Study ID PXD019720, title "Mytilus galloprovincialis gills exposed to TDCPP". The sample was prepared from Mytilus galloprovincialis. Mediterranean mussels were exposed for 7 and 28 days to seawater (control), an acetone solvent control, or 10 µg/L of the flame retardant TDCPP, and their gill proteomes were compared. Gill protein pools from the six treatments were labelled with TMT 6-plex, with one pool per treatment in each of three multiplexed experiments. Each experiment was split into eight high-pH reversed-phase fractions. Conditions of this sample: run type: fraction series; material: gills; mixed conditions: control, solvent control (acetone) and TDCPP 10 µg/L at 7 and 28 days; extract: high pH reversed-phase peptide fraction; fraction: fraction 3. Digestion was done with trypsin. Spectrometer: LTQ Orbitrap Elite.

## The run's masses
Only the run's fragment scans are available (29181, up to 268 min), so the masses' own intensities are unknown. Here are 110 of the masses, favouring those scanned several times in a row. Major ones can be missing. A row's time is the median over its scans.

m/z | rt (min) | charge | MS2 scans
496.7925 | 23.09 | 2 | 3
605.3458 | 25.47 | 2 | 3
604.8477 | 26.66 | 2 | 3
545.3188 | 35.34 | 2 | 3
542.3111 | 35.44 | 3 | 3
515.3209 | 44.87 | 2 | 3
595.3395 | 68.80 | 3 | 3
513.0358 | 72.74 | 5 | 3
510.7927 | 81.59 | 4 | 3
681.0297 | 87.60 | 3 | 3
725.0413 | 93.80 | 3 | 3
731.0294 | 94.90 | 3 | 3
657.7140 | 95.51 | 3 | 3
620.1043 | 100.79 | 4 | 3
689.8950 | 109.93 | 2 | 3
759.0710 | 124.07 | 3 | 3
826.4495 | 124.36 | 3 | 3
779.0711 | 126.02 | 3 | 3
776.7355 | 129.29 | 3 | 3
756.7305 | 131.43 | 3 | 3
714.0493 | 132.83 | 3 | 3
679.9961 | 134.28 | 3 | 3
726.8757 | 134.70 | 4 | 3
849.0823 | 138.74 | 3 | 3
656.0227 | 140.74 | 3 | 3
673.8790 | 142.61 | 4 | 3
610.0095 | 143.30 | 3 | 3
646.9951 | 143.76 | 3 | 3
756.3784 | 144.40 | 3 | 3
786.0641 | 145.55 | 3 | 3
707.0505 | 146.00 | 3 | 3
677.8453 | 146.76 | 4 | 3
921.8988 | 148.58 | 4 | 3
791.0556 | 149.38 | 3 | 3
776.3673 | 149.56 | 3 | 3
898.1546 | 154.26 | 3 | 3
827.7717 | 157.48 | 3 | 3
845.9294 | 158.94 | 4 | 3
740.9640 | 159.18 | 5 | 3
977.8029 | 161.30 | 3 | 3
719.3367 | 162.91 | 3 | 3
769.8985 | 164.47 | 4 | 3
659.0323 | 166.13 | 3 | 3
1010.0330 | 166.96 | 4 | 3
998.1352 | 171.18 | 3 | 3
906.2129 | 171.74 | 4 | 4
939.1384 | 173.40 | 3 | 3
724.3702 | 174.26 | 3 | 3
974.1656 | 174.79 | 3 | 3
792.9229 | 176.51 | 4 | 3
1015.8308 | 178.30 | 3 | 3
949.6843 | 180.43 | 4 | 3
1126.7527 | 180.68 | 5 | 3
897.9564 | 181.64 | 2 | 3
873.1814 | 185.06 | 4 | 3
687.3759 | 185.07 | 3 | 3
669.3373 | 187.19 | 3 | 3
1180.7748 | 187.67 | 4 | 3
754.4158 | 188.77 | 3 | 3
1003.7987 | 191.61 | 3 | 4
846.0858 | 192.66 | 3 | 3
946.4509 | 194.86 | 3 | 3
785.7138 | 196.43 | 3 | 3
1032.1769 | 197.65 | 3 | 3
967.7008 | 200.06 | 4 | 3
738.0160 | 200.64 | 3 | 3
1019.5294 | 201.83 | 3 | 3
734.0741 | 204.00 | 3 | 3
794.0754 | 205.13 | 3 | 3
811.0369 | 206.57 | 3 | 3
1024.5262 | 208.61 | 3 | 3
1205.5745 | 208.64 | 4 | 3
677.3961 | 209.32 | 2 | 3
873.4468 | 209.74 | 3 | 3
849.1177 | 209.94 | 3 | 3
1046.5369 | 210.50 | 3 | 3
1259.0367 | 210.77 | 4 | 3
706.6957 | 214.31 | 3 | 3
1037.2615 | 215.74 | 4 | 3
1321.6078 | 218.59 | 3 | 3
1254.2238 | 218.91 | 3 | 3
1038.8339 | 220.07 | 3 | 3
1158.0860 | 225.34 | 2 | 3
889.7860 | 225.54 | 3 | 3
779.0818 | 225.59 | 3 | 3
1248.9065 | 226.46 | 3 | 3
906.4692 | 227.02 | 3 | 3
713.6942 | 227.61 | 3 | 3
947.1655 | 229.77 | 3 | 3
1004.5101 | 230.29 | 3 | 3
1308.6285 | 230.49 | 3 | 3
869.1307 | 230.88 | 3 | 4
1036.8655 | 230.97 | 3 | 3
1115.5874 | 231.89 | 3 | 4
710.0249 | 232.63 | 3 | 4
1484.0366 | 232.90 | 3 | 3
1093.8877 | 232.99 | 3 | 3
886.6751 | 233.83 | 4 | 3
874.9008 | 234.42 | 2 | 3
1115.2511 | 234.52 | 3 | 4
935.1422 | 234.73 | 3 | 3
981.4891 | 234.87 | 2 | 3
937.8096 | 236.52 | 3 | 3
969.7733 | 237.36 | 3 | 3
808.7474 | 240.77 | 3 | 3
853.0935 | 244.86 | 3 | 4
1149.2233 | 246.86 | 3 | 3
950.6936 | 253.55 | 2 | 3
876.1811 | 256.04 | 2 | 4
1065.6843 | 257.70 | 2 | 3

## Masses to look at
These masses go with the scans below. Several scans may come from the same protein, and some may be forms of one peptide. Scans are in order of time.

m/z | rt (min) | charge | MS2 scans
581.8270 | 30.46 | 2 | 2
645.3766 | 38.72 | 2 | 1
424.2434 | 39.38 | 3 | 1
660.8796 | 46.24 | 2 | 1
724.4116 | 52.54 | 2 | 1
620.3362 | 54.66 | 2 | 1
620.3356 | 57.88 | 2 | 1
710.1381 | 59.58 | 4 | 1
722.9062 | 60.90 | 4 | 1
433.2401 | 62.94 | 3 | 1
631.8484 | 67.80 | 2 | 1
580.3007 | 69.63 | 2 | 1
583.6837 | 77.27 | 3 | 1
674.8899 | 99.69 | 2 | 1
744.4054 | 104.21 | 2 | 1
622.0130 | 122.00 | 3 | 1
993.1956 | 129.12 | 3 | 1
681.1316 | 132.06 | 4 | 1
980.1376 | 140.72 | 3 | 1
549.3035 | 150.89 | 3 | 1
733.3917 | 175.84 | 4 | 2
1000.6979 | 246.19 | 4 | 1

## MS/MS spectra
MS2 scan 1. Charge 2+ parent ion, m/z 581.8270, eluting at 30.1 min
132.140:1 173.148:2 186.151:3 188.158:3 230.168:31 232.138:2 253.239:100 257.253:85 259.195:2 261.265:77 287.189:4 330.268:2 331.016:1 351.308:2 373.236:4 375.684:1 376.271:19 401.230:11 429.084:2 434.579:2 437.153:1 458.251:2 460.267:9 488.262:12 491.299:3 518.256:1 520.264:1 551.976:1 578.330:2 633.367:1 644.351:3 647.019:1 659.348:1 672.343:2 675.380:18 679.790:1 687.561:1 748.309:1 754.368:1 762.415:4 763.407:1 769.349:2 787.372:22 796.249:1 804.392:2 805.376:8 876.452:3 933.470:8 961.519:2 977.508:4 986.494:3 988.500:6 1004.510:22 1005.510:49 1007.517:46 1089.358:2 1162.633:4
Fragment ions: 376.271 is y1, 491.299 is y2, 578.330 is y3, 675.380 is y4, 762.415 is y5, 876.452 is y6, 287.189 is b1, 401.230 is b2, 488.262 is b3, 672.343 is b5, 787.372 is b6, 259.195 is a1, 373.236 is a2, 460.267 is a3, 644.351 is a5, 1162.633 is p, 230.168 is tag ion
Possible peptides:
#1 [+229.1629]-GNSPSDK[+229.1629] 0.99

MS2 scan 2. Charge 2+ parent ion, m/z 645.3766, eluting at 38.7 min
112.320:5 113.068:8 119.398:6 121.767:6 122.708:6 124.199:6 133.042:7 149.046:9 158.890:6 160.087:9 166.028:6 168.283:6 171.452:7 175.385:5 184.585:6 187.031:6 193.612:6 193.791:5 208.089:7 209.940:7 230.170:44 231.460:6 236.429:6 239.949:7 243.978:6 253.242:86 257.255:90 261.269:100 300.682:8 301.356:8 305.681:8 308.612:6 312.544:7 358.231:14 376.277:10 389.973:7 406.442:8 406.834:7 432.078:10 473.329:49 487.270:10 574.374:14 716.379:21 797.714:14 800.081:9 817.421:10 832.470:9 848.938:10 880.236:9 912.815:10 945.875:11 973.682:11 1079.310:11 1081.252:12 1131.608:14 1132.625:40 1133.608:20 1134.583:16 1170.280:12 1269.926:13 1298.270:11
Fragment ions: 376.277 is y1, 473.329 is y2, 574.374 is y3, 358.231 is b1, 487.270 is b2, 716.379 is b4, 817.421 is b5, 230.170 is tag ion
Possible peptides:
#1 [+229.1629]-QETQTPK[+229.1629] 0.90

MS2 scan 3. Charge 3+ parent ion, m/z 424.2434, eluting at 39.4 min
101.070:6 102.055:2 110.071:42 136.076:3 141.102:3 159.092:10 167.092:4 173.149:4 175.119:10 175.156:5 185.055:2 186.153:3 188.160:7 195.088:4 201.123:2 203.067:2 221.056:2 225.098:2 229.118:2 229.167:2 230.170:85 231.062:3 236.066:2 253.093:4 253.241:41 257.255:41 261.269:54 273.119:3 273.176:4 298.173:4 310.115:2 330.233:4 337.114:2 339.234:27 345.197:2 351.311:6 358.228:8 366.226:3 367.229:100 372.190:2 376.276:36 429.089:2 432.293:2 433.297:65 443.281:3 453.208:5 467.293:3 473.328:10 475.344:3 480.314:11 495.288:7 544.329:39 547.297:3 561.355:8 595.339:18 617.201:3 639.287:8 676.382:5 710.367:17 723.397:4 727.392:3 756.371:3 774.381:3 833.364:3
Fragment ions: 376.276 is y1, 433.297 is y2, 561.355 is y3, 676.382 is y4, 367.229 is b1, 480.314 is b2, 595.339 is b3, 298.173 is b3 2+, 710.367 is b4, 544.329 is y3-NH3, 774.381 is y5-NH3, 339.234 is a1, 201.123 is int LD-CO, 203.067 is int DD-CO, 229.118 is int LD, 231.062 is int DD, 101.070 is Imm-Q, 110.071 is Imm-H, 230.170 is tag ion
Possible peptides:
#1 [+229.1629]-HLDDQGK[+229.1629] 0.98

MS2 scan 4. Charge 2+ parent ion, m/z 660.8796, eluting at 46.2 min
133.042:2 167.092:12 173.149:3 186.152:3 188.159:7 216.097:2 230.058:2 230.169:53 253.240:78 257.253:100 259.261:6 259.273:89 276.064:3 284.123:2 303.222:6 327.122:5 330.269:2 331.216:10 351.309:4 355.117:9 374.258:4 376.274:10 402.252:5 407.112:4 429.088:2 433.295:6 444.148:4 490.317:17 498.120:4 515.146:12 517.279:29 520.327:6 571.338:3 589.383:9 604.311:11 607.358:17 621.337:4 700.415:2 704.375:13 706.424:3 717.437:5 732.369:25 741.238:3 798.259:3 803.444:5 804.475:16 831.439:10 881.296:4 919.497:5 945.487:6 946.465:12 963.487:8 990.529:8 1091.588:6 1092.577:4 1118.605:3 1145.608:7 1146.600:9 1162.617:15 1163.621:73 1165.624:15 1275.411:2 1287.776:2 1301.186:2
Fragment ions: 376.274 is y1, 490.317 is y2, 589.383 is y3, 717.437 is y4, 804.475 is y5, 919.497 is y6, 990.529 is y7, 331.216 is b1, 402.252 is b2, 517.279 is b3, 604.311 is b4, 732.369 is b5, 831.439 is b6, 945.487 is b7, 700.415 is y4-NH3, 303.222 is a1, 374.258 is a2, 704.375 is a5, 803.444 is a6, 230.169 is tag ion
Possible peptides:
#1 [+229.1629]-TADSQVNK[+229.1629] 0.99

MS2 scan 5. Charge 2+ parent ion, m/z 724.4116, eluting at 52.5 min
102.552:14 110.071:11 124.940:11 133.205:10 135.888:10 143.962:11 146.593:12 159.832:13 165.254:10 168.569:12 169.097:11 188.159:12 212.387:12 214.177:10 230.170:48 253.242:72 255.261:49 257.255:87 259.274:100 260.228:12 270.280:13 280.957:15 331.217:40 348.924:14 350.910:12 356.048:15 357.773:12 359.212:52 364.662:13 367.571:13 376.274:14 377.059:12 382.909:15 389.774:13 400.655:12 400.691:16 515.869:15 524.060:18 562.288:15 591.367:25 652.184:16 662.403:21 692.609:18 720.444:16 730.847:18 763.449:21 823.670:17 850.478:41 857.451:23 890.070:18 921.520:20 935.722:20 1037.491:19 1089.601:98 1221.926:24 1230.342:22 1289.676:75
Fragment ions: 376.274 is y1, 591.367 is y4, 662.403 is y5, 763.449 is y6, 850.478 is y7, 921.520 is y8, 1089.601 is y10, 359.212 is b1, 857.451 is b7, 331.217 is a1, 230.170 is tag ion
Possible peptides:
#1 [+229.1629]-EPAASTAAGSK[+229.1629] 0.99

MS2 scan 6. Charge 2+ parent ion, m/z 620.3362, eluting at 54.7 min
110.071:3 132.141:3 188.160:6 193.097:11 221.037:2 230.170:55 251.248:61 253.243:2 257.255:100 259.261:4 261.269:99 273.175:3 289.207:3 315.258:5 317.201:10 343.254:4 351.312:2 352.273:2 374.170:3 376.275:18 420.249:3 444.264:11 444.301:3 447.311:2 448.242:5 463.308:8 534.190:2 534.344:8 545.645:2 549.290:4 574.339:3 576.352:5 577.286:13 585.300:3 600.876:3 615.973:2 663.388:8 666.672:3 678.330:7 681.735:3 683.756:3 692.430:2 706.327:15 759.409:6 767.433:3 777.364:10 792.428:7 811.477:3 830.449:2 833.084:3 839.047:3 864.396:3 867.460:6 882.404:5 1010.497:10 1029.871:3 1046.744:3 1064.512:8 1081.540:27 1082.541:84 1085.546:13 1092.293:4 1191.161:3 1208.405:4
Fragment ions: 376.275 is y1, 463.308 is y2, 534.344 is y3, 663.388 is y4, 792.428 is y5, 317.201 is b1, 448.242 is b2, 577.286 is b3, 706.327 is b4, 777.364 is b5, 864.396 is b6, 289.207 is a1, 420.249 is a2, 549.290 is a3, 678.330 is a4, 230.170 is tag ion
Possible peptides:
#1 [+229.1629]-SMEEASK[+229.1629] 0.75
#2 [+229.1629]-MSEEASK[+229.1629] 0.20
The evidence is split between these peptides.

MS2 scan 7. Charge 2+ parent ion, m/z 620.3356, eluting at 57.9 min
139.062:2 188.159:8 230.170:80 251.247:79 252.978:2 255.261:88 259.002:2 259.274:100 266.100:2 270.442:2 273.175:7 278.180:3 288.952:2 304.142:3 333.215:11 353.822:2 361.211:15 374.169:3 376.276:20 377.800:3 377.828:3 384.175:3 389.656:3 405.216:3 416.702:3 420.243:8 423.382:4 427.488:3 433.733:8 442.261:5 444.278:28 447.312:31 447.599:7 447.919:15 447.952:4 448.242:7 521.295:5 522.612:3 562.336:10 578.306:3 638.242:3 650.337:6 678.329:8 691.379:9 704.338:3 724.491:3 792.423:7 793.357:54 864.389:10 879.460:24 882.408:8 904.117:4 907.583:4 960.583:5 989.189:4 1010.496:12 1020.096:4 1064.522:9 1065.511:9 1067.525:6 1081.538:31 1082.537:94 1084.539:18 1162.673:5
Fragment ions: 376.276 is y1, 447.312 is y2, 562.336 is y3, 691.379 is y4, 792.423 is y5, 879.460 is y6, 361.211 is b1, 448.242 is b2, 678.329 is b4, 793.357 is b5, 864.389 is b6, 333.215 is a1, 420.243 is a2, 521.295 is a3, 650.337 is a4, 230.170 is tag ion
Possible peptides:
#1 [+229.1629]-MSTEDAK[+229.1629] 0.99

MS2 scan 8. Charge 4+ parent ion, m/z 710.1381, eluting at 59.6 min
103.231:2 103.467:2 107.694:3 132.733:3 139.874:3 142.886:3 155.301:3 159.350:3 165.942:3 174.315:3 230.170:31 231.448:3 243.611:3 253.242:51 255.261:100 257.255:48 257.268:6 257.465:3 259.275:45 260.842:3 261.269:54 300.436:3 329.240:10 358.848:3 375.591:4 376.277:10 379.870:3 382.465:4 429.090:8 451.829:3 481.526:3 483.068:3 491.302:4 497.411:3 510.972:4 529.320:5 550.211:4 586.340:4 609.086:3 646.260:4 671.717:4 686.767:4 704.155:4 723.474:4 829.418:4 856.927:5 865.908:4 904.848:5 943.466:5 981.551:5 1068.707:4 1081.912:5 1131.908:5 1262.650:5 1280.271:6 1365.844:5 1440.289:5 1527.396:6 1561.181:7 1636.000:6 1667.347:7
Fragment ions: 376.277 is y1, 491.302 is y2, 329.240 is b1, 529.320 is b3, 586.340 is b4, 829.418 is b6, 943.466 is b7, 230.170 is tag ion
Possible peptides:
#1 [+229.1629]-VAEGNENK[+229.1629]EETSDQK[+229.1629]DK[+229.1629] 0.90

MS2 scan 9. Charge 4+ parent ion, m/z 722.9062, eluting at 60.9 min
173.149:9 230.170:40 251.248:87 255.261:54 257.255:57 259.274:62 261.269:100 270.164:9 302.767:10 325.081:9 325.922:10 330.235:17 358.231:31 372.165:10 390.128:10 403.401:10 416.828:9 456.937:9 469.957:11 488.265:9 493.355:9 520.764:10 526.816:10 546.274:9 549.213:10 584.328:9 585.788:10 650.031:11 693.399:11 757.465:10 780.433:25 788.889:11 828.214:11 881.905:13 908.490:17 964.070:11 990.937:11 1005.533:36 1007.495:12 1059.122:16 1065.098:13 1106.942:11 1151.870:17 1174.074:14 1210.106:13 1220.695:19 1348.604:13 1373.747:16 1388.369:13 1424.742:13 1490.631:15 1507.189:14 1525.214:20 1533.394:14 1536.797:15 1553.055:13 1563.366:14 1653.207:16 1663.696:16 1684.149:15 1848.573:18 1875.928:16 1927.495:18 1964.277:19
Fragment ions: 693.399 is y4, 780.433 is y5, 908.490 is y6, 1005.533 is y7, 358.231 is b1, 584.328 is b3, 330.235 is a1, 230.170 is tag ion
Possible peptides:
#1 [+229.1629]-QPEPEK[+229.1629]K[+229.1629]EETPQSESTK[+229.1629] 0.90

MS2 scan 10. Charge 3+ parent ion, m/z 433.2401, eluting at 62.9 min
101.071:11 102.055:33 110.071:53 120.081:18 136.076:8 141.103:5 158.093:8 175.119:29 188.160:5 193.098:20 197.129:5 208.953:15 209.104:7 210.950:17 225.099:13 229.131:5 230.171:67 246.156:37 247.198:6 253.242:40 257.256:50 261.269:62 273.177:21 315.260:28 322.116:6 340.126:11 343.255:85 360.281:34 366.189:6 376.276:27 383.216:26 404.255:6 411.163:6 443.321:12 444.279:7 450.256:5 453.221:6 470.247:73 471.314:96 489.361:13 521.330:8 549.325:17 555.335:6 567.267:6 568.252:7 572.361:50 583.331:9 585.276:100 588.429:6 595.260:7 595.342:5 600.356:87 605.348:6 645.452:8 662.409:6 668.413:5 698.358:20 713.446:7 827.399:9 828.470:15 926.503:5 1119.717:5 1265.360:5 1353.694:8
Fragment ions: 175.119 is y1, 246.156 is y2, 383.216 is y3, 470.247 is y4, 585.276 is y5, 698.358 is y6, 827.399 is y7, 343.255 is b1, 471.314 is b2, 600.356 is b3, 713.446 is b4, 828.470 is b5, 158.093 is y1-NH3, 229.131 is y2-NH3, 366.189 is y3-NH3, 453.221 is y4-NH3, 567.267 is y5-H2O, 568.252 is y5-NH3, 583.331 is b3-NH3, 315.260 is a1, 443.321 is a2, 572.361 is a3, 209.104 is int HA, 225.099 is int SH, 322.116 is int DSH-H2O, 340.126 is int DSH, 411.163 is int DSHA, 101.071 is Imm-Q, 102.055 is Imm-E, 110.071 is Imm-H, 230.171 is tag ion
Possible peptides:
#1 [+229.1629]-LQELDSHAR 0.99

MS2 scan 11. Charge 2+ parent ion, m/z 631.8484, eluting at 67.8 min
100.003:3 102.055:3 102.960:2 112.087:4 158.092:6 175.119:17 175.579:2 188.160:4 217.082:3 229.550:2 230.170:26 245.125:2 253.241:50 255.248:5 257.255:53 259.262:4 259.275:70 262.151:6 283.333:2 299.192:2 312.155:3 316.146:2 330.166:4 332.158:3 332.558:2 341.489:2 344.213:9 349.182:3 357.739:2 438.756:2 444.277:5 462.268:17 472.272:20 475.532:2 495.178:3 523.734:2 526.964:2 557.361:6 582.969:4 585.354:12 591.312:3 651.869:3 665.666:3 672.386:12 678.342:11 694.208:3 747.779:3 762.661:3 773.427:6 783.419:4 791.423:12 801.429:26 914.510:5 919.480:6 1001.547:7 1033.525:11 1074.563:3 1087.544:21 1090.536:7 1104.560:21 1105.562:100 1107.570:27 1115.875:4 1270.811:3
Fragment ions: 175.119 is y1, 262.151 is y2, 349.182 is y3, 462.268 is y4, 591.312 is y5, 678.342 is y6, 791.423 is y7, 919.480 is y8, 344.213 is b1, 472.272 is b2, 585.354 is b3, 672.386 is b4, 801.429 is b5, 914.510 is b6, 1001.547 is b7, 158.092 is y1-NH3, 245.125 is y2-NH3, 332.158 is y3-NH3, 783.419 is b5-H2O, 444.277 is a2, 557.361 is a3, 312.155 is int ISE-H2O, 330.166 is int ISE, 102.055 is Imm-E, 112.087 is Imm-R-NH3, 230.170 is tag ion
Possible peptides:
#1 [+229.1629]-NQISELSSR 0.99

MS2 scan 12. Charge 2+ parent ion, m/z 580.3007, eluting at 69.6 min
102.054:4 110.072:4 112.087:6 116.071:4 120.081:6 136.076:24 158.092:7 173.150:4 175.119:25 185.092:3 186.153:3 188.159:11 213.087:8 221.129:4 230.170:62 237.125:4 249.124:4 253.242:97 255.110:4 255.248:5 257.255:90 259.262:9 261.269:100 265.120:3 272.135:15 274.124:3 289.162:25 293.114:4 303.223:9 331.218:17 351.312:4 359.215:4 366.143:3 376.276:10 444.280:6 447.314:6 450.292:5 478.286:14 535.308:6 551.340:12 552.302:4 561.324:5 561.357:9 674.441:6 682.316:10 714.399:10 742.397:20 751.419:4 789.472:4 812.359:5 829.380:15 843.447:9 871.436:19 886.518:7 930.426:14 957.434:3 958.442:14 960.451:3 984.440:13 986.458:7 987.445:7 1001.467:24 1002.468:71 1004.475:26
Fragment ions: 175.119 is y1, 289.162 is y2, 682.316 is y5, 829.380 is y6, 331.218 is b1, 478.286 is b2, 742.397 is b4, 871.436 is b5, 158.092 is y1-NH3, 272.135 is y2-NH3, 812.359 is y6-NH3, 561.324 is b3-H2O, 303.223 is a1, 450.292 is a2, 551.340 is a3, 714.399 is a4, 843.447 is a5, 102.054 is Imm-E, 112.087 is Imm-R-NH3, 120.081 is Imm-F, 136.076 is Imm-Y, 230.170 is tag ion
Possible peptides:
#1 [+229.1629]-TFTYENR 0.98

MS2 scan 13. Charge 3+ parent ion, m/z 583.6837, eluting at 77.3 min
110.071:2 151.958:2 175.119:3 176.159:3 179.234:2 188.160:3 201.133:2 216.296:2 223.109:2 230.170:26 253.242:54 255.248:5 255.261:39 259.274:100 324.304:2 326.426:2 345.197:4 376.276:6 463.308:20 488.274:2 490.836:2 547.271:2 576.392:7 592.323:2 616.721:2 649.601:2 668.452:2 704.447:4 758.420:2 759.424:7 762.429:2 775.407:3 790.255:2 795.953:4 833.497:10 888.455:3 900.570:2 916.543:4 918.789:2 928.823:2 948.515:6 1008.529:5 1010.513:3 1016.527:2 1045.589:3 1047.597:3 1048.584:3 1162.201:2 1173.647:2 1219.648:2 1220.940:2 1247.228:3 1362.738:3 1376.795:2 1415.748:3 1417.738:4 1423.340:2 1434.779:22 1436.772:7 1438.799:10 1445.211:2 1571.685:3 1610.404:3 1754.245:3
Fragment ions: 376.276 is y1, 463.308 is y2, 576.392 is y3, 704.447 is y4, 833.497 is y5, 948.515 is y6, 1047.597 is y7, 345.197 is b1, 916.543 is b4, 1045.589 is b5, 1173.647 is b6, 230.170 is tag ion
Possible peptides:
#1 [+229.1629]-DK[+229.1629]VDEQISK[+229.1629] 0.99

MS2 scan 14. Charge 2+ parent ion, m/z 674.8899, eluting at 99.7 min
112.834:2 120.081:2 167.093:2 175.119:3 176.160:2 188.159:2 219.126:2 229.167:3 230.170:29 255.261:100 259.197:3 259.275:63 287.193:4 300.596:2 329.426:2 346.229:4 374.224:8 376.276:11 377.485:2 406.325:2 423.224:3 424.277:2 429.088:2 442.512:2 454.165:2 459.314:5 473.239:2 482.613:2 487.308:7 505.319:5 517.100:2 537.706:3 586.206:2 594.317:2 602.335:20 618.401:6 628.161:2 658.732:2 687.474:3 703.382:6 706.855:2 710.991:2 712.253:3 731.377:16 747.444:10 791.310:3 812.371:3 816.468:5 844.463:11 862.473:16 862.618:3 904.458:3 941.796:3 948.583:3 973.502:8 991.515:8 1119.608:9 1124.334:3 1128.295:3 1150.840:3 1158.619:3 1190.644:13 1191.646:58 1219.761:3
Fragment ions: 376.276 is y1, 505.319 is y2, 618.401 is y3, 747.444 is y4, 862.473 is y5, 287.193 is b1, 374.224 is b2, 487.308 is b3, 602.335 is b4, 731.377 is b5, 844.463 is b6, 973.502 is b7, 423.224 is y5-NH3 2+, 259.197 is a1, 346.229 is a2, 459.314 is a3, 703.382 is a5, 816.468 is a6, 230.170 is tag ion
Possible peptides:
#1 [+229.1629]-GSIDELEK[+229.1629] 0.99

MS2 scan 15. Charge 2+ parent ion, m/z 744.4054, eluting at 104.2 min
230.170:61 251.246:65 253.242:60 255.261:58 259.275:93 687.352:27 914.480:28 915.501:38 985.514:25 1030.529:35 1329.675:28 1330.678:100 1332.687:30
Fragment ions: 915.501 is y8, 1030.529 is y9, 687.352 is b4, 914.480 is b6, 985.514 is b7, 230.170 is tag ion
Possible peptides:
#1 [+229.1629]-IDDNLNAIQSR 0.99

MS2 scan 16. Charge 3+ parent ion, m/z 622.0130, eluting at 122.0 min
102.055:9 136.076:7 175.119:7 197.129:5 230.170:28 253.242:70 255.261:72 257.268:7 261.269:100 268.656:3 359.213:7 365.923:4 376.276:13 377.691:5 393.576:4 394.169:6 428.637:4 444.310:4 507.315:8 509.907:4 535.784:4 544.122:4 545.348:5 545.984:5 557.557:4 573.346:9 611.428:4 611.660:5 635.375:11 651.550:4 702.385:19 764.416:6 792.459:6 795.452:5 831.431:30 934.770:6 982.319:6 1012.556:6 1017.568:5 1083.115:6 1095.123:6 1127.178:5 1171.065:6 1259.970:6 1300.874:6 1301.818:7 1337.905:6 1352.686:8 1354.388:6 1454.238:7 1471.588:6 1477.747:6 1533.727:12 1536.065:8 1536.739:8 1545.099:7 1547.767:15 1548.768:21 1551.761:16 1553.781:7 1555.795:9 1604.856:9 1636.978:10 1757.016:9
Fragment ions: 376.276 is y1, 507.315 is y2, 635.375 is y3, 764.416 is y4, 359.213 is b1, 573.346 is b3, 702.385 is b4, 831.431 is b5, 545.348 is a3, 102.055 is Imm-E, 230.170 is tag ion
Possible peptides:
#1 [+229.1629]-ETLEELREQMK[+229.1629] 0.99

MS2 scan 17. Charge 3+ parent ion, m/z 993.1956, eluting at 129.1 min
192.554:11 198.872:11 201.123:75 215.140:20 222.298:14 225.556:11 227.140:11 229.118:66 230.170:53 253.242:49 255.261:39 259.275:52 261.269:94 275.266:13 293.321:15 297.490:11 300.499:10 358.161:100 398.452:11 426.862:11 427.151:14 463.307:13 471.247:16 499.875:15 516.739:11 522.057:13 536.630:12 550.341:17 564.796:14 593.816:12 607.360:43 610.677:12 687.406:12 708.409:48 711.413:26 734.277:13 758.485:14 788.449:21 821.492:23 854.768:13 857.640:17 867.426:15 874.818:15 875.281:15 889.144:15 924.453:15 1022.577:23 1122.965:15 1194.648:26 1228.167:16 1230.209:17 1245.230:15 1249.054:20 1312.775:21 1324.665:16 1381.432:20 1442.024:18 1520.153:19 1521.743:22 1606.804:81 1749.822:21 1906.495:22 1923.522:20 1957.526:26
Fragment ions: 463.307 is y2, 550.341 is y3, 607.360 is y4, 708.409 is y5, 821.492 is y6, 1022.577 is y8, 1194.648 is y10, 1606.804 is y14, 229.118 is b2, 358.161 is b3, 471.247 is b4, 201.123 is a2, 230.170 is tag ion
Possible peptides:
#1 DLEIITTNNK[+229.1629]PGEEATNSLTGSSK[+229.1629] 0.90

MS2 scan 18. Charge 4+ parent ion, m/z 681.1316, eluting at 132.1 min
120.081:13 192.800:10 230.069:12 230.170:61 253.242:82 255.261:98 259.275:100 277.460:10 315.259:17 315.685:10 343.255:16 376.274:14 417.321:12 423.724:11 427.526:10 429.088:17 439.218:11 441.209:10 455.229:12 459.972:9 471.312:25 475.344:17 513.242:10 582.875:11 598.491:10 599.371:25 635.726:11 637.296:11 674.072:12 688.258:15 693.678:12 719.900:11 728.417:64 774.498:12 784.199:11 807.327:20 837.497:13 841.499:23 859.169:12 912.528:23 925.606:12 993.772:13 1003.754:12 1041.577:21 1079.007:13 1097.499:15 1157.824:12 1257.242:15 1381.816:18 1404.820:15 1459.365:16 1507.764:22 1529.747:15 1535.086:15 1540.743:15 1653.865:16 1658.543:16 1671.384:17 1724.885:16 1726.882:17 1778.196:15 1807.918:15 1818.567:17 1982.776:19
Fragment ions: 376.274 is y1, 1404.820 is y7, 343.255 is b1, 471.312 is b2, 599.371 is b3, 728.417 is b4, 841.499 is b5, 912.528 is b6, 1041.577 is b7, 315.259 is a1, 120.081 is Imm-F, 230.170 is tag ion
Possible peptides:
#1 [+229.1629]-IQQEIAEFEEQRK[+229.1629]EEK[+229.1629] 0.99

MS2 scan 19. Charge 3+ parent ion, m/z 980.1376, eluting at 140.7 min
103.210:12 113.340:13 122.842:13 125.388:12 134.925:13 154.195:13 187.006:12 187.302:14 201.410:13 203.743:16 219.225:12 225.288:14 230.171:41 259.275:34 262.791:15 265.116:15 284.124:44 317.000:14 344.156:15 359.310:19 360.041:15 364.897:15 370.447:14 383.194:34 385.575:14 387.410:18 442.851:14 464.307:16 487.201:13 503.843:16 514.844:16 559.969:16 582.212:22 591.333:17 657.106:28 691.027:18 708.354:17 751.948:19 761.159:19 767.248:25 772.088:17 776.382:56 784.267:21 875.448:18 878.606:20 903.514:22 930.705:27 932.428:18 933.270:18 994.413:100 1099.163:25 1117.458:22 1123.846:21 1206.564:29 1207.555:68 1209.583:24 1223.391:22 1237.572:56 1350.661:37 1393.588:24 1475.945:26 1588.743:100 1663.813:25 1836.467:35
Fragment ions: 582.212 is y4, 784.267 is y6, 994.413 is y8, 1206.564 is y10, 1588.743 is y14, 776.382 is b4, 1237.572 is b8, 1350.661 is b9, 767.248 is y6-NH3, 1209.583 is a8, 284.124 is int PGE, 383.194 is int PGEV, 230.171 is tag ion
Possible peptides:
#1 K[+229.1629]C[+57.0215]EEITSC[+57.0215]LPGEVIVPISDC[+57.0215]C[+57.0215]SR 0.85

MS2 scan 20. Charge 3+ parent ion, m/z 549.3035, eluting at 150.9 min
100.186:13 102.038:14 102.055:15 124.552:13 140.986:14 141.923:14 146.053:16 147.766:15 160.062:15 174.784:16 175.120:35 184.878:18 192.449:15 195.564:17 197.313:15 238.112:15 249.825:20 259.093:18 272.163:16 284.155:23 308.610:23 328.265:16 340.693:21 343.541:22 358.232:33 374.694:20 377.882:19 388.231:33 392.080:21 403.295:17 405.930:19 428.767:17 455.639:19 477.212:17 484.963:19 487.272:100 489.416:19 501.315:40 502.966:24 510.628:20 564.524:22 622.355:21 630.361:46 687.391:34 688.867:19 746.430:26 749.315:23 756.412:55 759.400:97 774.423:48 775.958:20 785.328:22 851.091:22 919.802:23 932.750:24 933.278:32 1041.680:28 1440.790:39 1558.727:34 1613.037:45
Fragment ions: 175.120 is y1, 388.231 is y3, 501.315 is y4, 630.361 is y5, 759.400 is y6, 358.232 is b1, 487.272 is b2, 687.391 is b4, 774.423 is b5, 756.412 is b5-H2O, 746.430 is a5, 102.055 is Imm-E
Possible peptides:
#1 [+229.1629]-QEISSIEELVNR 0.99

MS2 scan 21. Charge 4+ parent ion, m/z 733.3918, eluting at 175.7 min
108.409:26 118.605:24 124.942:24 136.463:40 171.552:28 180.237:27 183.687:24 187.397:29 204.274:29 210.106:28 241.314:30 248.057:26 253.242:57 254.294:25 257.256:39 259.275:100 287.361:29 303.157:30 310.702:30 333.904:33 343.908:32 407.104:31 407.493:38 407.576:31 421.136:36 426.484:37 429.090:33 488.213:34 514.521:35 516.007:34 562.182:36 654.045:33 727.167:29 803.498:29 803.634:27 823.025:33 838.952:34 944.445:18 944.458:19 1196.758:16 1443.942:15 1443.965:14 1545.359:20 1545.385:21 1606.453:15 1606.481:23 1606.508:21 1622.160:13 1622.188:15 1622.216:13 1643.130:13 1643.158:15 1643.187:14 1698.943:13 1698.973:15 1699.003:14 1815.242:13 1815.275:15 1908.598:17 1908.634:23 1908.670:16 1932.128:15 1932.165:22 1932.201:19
Fragment ions: none made
Possible peptides: no reliable match

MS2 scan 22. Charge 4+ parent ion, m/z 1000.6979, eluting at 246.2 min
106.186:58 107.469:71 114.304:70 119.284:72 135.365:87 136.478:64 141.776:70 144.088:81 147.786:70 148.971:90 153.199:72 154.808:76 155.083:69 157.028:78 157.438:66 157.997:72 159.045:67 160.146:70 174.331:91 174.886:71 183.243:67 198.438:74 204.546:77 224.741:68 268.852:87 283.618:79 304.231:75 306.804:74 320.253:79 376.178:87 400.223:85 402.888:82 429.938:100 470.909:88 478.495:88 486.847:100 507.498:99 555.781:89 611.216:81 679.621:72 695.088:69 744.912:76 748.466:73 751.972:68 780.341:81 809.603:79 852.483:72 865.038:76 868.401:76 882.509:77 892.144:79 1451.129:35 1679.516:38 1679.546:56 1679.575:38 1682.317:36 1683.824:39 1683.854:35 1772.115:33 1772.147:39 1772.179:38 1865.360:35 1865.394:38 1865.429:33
Fragment ions: 868.401 is b6
Possible peptides:
#1 [+229.1629]-MSDASFDDEFLVPTSDLDEIDLDDIYNFEEDR 0.55

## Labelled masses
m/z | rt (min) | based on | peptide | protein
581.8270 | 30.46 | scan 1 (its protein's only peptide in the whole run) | [+229.1629]-GNSPSDK[+229.1629] | Uncharacterized protein (A0A8B6G5H2) (rests on one peptide)
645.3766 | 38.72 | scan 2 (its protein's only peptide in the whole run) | [+229.1629]-QETQTPK[+229.1629] | peptidylprolyl isomerase (A0A8B6C2S6) (rests on one peptide)
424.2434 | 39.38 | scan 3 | [+229.1629]-HLDDQGK[+229.1629] | adenylate kinase (A0A8B6BEU5)
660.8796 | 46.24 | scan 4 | [+229.1629]-TADSQVNK[+229.1629] | Mitochondria-eating protein C-terminal domain-containing protein (A0A8B6BW48)
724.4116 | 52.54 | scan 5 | [+229.1629]-EPAASTAAGSK[+229.1629] | 2-oxoglutarate dehydrogenase, mitochondrial (A0A8B6D0A9)
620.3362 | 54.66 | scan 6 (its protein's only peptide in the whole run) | [+229.1629]-SMEEASK[+229.1629] (uncertain) | glycylpeptide N-tetradecanoyltransferase (A0A8B6H4W7), if the peptide is right (rests on one peptide)
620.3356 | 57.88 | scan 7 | [+229.1629]-MSTEDAK[+229.1629] | adenylate kinase (A0A8B6BEU5)
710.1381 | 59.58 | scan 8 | [+229.1629]-VAEGNENK[+229.1629]EETSDQK[+229.1629]DK[+229.1629] | 5'-AMP-activated protein kinase subunit beta-1 (A0A8B6BQ82)
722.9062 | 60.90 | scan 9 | [+229.1629]-QPEPEK[+229.1629]K[+229.1629]EETPQSESTK[+229.1629] | 5'-AMP-activated protein kinase subunit beta-1 (A0A8B6BQ82)
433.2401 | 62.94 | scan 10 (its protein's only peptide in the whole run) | [+229.1629]-LQELDSHAR | Pyridoxal-dependent decarboxylase domain-containing protein 1 (A0A8B6GC89) (rests on one peptide)
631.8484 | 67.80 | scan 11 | [+229.1629]-NQISELSSR | Mitochondria-eating protein C-terminal domain-containing protein (A0A8B6BW48)
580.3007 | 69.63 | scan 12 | [+229.1629]-TFTYENR | Uncharacterized protein (A0A8B6DR16)
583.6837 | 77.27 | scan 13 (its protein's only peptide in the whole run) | [+229.1629]-DK[+229.1629]VDEQISK[+229.1629] | Tetraspanin (A0A8B6HS44) (rests on one peptide)
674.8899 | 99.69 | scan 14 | [+229.1629]-GSIDELEK[+229.1629] | Mitochondria-eating protein C-terminal domain-containing protein (A0A8B6BW48)
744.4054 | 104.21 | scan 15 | [+229.1629]-IDDNLNAIQSR | adenylate kinase (A0A8B6BEU5)
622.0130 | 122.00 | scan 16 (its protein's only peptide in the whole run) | [+229.1629]-ETLEELREQMK[+229.1629] | Uncharacterized protein (A0A8B6E213) (rests on one peptide)
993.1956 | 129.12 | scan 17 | DLEIITTNNK[+229.1629]PGEEATNSLTGSSK[+229.1629] | Uncharacterized protein (A0A8B6DR16)
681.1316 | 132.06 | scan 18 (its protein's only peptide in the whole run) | [+229.1629]-IQQEIAEFEEQRK[+229.1629]EEK[+229.1629] | Troponin T, fast skeletal muscle (A0A8B6H8S1) (rests on one peptide)
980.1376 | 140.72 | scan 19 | K[+229.1629]C[+57.0215]EEITSC[+57.0215]LPGEVIVPISDC[+57.0215]C[+57.0215]SR | Uncharacterized protein (A0A8B6DR16)
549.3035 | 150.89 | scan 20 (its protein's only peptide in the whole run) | [+229.1629]-QEISSIEELVNR | Signal recognition particle subunit SRP68 (A0A8B6H4W1) (rests on one peptide)
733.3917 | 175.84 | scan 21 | unknown | -
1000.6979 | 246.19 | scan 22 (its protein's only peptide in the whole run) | [+229.1629]-MSDASFDDEFLVPTSDLDEIDLDDIYNFEEDR (uncertain) | Uncharacterized protein (A0A8B6E8L7), if the peptide is right (rests on one peptide)

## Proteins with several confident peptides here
- Scans 3, 7 and 15: 3 peptides of adenylate kinase (MGAL_10B065799, A0A8B6BEU5). These scans cover residues 1-7, 581-591 and 605-611 of its 1080 residues.
- Scans 4, 11 and 14: 3 peptides of Mitochondria-eating protein C-terminal domain-containing protein (MGAL_10B048980, A0A8B6BW48). These scans cover residues 113-120, 341-349 and 433-440 of its 583 residues.
- Scans 8 and 9: 2 peptides of 5'-AMP-activated protein kinase subunit beta-1 (MGAL_10B085667, A0A8B6BQ82). These scans cover residues 45-61 and 157-173 of its 347 residues.
- Scans 12, 17 and 19: 3 peptides of Uncharacterized protein (MGAL_10B030373, A0A8B6DR16). These scans cover residues 50-56, 1076-1099 and 1915-1937 of its 2058 residues.